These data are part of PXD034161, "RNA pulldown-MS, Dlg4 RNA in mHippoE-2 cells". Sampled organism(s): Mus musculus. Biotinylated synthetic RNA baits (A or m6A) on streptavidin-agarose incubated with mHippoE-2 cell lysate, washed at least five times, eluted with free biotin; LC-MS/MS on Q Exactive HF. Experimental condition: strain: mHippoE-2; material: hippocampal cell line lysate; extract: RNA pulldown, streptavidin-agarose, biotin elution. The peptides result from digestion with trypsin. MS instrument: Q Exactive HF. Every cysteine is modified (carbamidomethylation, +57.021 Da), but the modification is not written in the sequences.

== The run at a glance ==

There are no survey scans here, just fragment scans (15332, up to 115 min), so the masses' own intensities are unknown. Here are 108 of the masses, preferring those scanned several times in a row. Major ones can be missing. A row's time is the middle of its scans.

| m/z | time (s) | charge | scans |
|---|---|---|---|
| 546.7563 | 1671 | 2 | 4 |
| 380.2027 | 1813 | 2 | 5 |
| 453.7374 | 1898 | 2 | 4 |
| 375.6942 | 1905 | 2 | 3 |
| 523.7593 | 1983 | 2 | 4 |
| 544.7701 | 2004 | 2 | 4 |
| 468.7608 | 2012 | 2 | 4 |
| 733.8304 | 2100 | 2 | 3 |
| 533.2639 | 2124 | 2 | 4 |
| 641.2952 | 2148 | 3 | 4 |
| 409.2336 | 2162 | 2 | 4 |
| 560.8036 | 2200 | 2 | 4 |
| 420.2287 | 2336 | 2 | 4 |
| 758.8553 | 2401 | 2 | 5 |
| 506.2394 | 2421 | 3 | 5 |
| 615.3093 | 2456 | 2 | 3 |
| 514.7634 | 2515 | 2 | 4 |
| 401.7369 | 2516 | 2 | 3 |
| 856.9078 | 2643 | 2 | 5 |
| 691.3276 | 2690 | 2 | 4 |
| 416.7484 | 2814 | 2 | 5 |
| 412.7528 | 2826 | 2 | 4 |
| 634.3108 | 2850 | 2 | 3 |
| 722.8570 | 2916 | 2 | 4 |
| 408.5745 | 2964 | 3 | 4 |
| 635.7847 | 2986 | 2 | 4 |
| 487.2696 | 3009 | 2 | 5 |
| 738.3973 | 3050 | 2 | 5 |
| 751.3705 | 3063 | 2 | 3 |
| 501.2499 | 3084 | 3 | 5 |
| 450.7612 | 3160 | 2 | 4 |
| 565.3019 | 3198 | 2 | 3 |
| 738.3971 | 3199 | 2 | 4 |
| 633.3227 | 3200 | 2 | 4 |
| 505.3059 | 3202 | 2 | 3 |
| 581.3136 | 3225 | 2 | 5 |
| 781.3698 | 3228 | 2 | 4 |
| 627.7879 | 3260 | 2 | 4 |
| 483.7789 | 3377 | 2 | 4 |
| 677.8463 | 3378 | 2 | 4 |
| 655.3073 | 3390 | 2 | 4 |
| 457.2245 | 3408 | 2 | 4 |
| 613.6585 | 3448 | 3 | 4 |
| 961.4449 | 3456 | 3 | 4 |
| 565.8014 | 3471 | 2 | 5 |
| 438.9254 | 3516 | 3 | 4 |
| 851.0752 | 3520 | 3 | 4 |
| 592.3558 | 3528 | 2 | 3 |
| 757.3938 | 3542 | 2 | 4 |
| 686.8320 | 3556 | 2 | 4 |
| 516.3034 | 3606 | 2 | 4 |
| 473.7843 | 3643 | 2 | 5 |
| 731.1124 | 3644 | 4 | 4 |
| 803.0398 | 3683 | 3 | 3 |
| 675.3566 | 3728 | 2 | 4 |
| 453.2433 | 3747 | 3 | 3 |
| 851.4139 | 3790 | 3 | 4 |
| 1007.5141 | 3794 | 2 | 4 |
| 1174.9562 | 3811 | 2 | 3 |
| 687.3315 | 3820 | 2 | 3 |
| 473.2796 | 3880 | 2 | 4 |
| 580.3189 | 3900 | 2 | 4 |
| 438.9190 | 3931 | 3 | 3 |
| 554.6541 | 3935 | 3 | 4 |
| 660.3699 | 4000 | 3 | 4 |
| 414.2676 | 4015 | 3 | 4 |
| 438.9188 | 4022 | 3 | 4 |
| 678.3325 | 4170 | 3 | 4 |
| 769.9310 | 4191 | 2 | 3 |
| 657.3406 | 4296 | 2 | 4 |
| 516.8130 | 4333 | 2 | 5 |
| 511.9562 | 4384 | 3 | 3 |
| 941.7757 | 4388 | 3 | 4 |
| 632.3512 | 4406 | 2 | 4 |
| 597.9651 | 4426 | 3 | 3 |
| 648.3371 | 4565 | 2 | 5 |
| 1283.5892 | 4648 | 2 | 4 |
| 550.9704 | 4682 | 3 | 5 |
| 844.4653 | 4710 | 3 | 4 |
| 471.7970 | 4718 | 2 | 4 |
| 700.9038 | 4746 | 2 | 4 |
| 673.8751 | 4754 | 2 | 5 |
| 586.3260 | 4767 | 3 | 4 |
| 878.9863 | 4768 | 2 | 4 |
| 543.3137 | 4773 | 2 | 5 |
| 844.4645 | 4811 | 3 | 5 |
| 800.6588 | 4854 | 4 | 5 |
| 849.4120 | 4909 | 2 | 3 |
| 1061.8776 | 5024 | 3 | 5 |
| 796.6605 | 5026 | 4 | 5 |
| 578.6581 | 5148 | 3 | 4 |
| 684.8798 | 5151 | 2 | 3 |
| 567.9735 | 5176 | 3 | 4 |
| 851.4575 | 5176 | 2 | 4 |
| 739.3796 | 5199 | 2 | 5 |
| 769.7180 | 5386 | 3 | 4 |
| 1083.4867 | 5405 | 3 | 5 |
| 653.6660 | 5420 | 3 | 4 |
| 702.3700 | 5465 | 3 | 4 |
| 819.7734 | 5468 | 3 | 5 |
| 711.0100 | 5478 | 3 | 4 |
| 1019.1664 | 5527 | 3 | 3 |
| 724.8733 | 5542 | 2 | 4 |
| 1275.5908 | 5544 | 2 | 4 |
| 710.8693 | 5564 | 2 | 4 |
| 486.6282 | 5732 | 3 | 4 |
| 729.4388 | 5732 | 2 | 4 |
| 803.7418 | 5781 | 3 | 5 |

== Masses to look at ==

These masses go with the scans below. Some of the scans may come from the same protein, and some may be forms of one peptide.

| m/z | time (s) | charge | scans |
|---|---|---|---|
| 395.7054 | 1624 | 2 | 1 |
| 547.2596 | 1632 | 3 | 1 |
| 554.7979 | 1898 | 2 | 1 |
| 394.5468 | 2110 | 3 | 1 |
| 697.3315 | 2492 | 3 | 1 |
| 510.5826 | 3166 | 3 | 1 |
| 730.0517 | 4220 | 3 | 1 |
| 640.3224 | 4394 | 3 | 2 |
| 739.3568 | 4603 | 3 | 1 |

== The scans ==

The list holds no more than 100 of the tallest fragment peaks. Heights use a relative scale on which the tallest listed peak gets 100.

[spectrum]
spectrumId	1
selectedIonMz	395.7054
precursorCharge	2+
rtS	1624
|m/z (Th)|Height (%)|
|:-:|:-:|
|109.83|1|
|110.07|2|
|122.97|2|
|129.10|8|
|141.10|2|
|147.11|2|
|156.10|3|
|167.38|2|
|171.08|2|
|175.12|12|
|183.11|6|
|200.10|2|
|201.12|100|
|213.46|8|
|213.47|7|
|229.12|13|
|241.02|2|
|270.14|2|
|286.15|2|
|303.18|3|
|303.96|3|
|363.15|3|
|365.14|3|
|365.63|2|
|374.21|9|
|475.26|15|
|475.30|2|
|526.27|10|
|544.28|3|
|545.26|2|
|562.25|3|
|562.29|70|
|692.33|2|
Candidate: DLSTAQR (firm, 99%)
From: RIKEN cDNA 2900026A02 gene (2900026A02Rik, A0A1B0GR85)
Ions assigned: 175.12 y1, 200.10 internal AQ, 201.12 a2, 229.12 b2, 286.15 y2-NH3, 303.18 y2, 374.21 y3, 475.26 y4, 544.28 y5-H2O, 545.26 y5-NH3, 562.29 y5

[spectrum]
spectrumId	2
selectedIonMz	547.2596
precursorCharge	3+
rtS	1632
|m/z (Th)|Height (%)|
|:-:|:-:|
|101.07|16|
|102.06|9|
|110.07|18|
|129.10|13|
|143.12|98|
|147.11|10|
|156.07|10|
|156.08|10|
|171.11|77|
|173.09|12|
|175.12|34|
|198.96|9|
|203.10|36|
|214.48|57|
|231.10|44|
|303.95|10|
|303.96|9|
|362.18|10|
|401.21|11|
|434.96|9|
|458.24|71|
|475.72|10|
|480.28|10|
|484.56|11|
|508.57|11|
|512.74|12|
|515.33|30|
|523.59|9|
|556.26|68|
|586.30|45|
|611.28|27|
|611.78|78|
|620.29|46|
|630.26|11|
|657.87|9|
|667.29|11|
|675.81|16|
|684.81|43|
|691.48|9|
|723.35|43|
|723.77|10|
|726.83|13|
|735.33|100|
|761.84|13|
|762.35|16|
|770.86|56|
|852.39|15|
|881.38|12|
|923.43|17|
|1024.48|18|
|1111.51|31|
Candidate: VATEQSTAEHQGPER (firm, 99%)
From: RIKEN cDNA 2900026A02 gene (2900026A02Rik, A0A1B0GR85)
Ions assigned: 101.07 imm. Q, 102.06 imm. E, 110.07 imm. H, 143.12 a2, 171.11 b2, 173.09 internal AT, 175.12 y1, 203.10 internal TE-CO, 231.10 internal TE, 362.18 y6(2+), 401.21 y3, 458.24 y4, 512.74 y9(2+), 556.26 y10(2+), 586.30 y5, 611.28 b12-H2O(2+), 620.29 b12(2+), 675.81 y12-H2O(2+), 684.81 y12(2+), 723.35 y6, 726.83 y13-NH3(2+), 735.33 y13(2+), 761.84 y14-H2O(2+), 762.35 y14-H2O(2+) 13C, 770.86 y14(2+), 852.39 y7, 923.43 y8, 1024.48 y9, 1111.51 y10

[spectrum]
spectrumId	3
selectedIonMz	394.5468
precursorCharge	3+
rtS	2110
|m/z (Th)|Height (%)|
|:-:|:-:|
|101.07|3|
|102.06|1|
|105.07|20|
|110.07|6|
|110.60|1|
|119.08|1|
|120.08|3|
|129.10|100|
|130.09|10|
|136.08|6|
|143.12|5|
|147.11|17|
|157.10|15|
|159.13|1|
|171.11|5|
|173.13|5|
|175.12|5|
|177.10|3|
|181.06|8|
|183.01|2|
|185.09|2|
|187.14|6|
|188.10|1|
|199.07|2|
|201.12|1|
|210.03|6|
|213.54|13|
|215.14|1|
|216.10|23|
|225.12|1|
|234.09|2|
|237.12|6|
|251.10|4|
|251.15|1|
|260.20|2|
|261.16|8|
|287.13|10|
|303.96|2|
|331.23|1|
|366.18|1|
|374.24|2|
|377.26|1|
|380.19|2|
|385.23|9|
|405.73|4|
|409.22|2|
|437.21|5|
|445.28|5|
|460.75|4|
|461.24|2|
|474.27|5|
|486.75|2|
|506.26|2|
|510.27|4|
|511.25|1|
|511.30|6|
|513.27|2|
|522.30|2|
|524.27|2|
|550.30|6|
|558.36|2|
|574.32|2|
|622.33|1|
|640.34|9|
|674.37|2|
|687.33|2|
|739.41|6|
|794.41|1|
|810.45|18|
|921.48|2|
Candidate: GVSQAVEHINK (firm, 99%)
From: Alpha-enolase (Eno1, P17182)
Ions assigned: 101.07 imm. Q, 102.06 imm. E, 110.07 imm. H, 129.10 a2, 130.09 y1-NH3, 143.12 internal AV-CO, 147.11 y1, 157.10 b2, 171.11 internal AV, 188.10 internal SQ-CO, 216.10 internal SQ, 251.15 internal HI, 261.16 y2, 287.13 internal SQA, 366.18 internal VEH, 374.24 y3, 380.19 internal EHI, 405.73 y7(2+), 437.21 internal AVEH, 460.75 y8-H2O(2+), 461.24 b9(2+), 511.30 y4, 513.27 y9(2+), 622.33 y5-H2O, 640.34 y5, 739.41 y6, 810.45 y7, 921.48 b9

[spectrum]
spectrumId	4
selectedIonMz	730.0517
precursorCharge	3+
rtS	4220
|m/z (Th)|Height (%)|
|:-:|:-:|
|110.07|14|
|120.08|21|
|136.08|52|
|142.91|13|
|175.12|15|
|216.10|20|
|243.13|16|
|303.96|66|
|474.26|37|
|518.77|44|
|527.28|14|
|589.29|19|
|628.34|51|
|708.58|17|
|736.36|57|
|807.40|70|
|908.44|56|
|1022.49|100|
Candidate: LRKDDPLTNLNTAFDVAER (firm, 99%)
From: Alpha-actinin-1 (Actn1, Q7TPR4)
Ions assigned: 120.08 imm. F, 175.12 y1, 216.10 internal TN, 474.26 y4, 518.77 b9-NH3(2+), 527.28 b9(2+), 589.29 y5, 628.34 b5, 736.36 y6, 807.40 y7, 908.44 y8, 1022.49 y9

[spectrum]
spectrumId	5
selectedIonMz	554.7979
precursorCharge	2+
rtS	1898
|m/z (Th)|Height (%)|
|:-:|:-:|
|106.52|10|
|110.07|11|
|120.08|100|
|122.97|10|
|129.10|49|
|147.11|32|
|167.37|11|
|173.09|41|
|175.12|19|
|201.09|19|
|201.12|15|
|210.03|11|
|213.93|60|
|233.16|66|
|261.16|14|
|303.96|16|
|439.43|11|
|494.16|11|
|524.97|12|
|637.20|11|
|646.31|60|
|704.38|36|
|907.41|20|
Candidate: unidentified

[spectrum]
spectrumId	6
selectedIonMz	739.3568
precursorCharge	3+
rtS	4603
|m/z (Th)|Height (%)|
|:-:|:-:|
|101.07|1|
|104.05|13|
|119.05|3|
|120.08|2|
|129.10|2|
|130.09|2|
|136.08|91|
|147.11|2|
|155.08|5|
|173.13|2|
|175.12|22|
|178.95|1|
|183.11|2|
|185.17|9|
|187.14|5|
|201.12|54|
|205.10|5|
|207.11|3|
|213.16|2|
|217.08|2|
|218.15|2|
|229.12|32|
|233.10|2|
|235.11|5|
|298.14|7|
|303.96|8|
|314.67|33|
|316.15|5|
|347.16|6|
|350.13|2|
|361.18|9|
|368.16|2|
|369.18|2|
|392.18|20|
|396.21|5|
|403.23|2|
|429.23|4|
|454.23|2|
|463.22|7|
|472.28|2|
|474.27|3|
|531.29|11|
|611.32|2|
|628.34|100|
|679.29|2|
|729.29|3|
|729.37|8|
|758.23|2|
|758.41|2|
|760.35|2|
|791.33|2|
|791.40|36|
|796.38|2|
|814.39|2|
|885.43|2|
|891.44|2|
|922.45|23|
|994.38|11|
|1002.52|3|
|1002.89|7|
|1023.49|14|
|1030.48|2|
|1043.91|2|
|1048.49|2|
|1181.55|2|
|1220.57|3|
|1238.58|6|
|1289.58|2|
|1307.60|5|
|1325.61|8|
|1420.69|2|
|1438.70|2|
Candidate: unassigned

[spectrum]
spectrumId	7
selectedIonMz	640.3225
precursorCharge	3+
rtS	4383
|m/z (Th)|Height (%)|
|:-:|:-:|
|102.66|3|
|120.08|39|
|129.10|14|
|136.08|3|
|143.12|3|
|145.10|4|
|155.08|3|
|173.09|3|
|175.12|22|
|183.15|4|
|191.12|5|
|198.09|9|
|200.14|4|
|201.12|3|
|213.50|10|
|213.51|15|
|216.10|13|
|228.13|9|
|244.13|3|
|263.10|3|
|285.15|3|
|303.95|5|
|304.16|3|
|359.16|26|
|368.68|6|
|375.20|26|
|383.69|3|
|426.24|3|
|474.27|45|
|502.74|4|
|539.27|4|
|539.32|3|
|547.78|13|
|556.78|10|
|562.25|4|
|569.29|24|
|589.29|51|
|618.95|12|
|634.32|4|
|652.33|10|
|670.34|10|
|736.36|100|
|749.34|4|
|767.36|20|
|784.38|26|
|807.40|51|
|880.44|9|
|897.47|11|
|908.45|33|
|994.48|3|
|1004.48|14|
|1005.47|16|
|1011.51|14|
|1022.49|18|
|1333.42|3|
Compared with scan 4, the neutral mass is about 269.19 Da lighter. The peaks in common include that scan's y1, y4, y5, y6, y7, y8 and y9. Moved by the same mass: scan 4's b5 to 359.16 (b3 here).
Candidate: KDDPLTNLNTAFDVAER (firm, 99%)
From: Alpha-actinin-1 (Actn1, Q7TPR4)
Ions assigned: 120.08 imm. F, 145.10 internal TA-CO, 155.08 internal TA-H2O, 173.09 internal TA, 175.12 y1, 198.09 internal TN-H2O, 200.14 internal NL-CO, 216.10 internal TN, 228.13 internal NL, 244.13 b2, 263.10 internal FD, 285.15 b5(2+), 304.16 y2, 359.16 b3, 368.68 y6(2+), 375.20 y3, 383.69 b7-H2O(2+), 426.24 internal PLTN, 474.27 y4, 502.74 y9-H2O(2+), 539.32 internal PLTNL, 547.78 b10-H2O(2+), 556.78 b10(2+), 569.29 b5, 589.29 y5, 634.32 prec-H2O(3+), 652.33 b6-H2O, 670.34 b6, 736.36 y6, 767.36 b7-NH3, 784.38 b7, 807.40 y7, 880.44 b8-NH3, 897.47 b8, 908.45 y8, 994.48 b9-NH3, 1004.48 y9-H2O, 1005.47 y9-NH3, 1011.51 b9, 1022.49 y9

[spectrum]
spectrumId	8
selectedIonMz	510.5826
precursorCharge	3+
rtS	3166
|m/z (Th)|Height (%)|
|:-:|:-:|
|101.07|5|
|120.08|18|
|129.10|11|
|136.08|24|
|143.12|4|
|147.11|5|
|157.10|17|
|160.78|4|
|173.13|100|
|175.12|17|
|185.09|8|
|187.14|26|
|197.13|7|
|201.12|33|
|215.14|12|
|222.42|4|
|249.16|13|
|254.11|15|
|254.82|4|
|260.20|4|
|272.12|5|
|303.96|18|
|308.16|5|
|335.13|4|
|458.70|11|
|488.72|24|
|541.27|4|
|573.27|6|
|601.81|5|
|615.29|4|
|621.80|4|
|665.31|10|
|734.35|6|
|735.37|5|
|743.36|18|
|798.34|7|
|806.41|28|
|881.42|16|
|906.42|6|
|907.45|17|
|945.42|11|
Candidate: SISPSIFGGM(+15.99)DM(+15.99)KK (good, 90%)
From: DNA replication licensing factor MCM5 (Mcm5, P49718)
Ions assigned: 120.08 imm. F, 129.10 y1-H2O, 147.11 y1, 173.13 a2, 201.12 b2, 254.11 internal SPS-H2O, 272.12 internal SPS, 541.27 y10-CH4SO(2+), 573.27 y10(2+), 621.80 y11(2+), 665.31 y12(2+), 734.35 y7-CH4SO, 798.34 y7, 881.42 y8-CH4SO, 945.42 y8

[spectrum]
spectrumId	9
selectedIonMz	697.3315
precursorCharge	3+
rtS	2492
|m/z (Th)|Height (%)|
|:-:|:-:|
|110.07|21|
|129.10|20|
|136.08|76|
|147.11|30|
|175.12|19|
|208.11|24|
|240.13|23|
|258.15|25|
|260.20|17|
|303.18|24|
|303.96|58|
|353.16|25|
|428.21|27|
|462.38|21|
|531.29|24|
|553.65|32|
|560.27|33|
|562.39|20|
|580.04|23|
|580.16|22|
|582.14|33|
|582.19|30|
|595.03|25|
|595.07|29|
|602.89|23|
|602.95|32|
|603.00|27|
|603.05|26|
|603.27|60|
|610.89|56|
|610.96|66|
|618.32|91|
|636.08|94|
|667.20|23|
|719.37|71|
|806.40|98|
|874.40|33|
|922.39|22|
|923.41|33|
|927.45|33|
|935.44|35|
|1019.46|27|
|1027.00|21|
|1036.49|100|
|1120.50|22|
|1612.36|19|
Candidate: QPPGSHLSSYTESTSVEQR (good, 90%)
From: RIKEN cDNA 2900026A02 gene (2900026A02Rik, A0A1B0GR85)
Ions assigned: 110.07 imm. H, 136.08 imm. Y, 175.12 y1, 208.11 b2-H2O, 303.18 y2, 531.29 y4, 618.32 y5, 719.37 y6, 806.40 y7, 874.40 b9-NH3, 935.44 y8, 1019.46 y9-NH3, 1036.49 y9

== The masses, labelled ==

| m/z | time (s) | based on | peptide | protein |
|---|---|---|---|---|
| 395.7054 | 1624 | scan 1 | DLSTAQR | RIKEN cDNA 2900026A02 gene (A0A1B0GR85) |
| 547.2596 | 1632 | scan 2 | VATEQSTAEHQGPER | RIKEN cDNA 2900026A02 gene (A0A1B0GR85) |
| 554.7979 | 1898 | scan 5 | unknown | - |
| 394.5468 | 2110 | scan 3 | GVSQAVEHINK | Eno1 |
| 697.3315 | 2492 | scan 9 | QPPGSHLSSYTESTSVEQR | RIKEN cDNA 2900026A02 gene (A0A1B0GR85) |
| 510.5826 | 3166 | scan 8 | SISPSIFGGM(+15.99)DM(+15.99)KK | Mcm5 |
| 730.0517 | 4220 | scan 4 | LRKDDPLTNLNTAFDVAER | Actn1 |
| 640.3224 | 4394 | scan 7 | KDDPLTNLNTAFDVAER | Actn1 |
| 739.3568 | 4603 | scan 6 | unknown | - |

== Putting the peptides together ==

- Scans 1, 2 and 9: 3 peptides of RIKEN cDNA 2900026A02 gene (2900026A02Rik, A0A1B0GR85). These scans cover residues 305-319, 843-849 and 1534-1552 of its 1767 residues.
- Scans 4 and 7: 2 peptides of Alpha-actinin-1 (Actn1, Q7TPR4). These scans cover residues 196-214 of its 892 residues.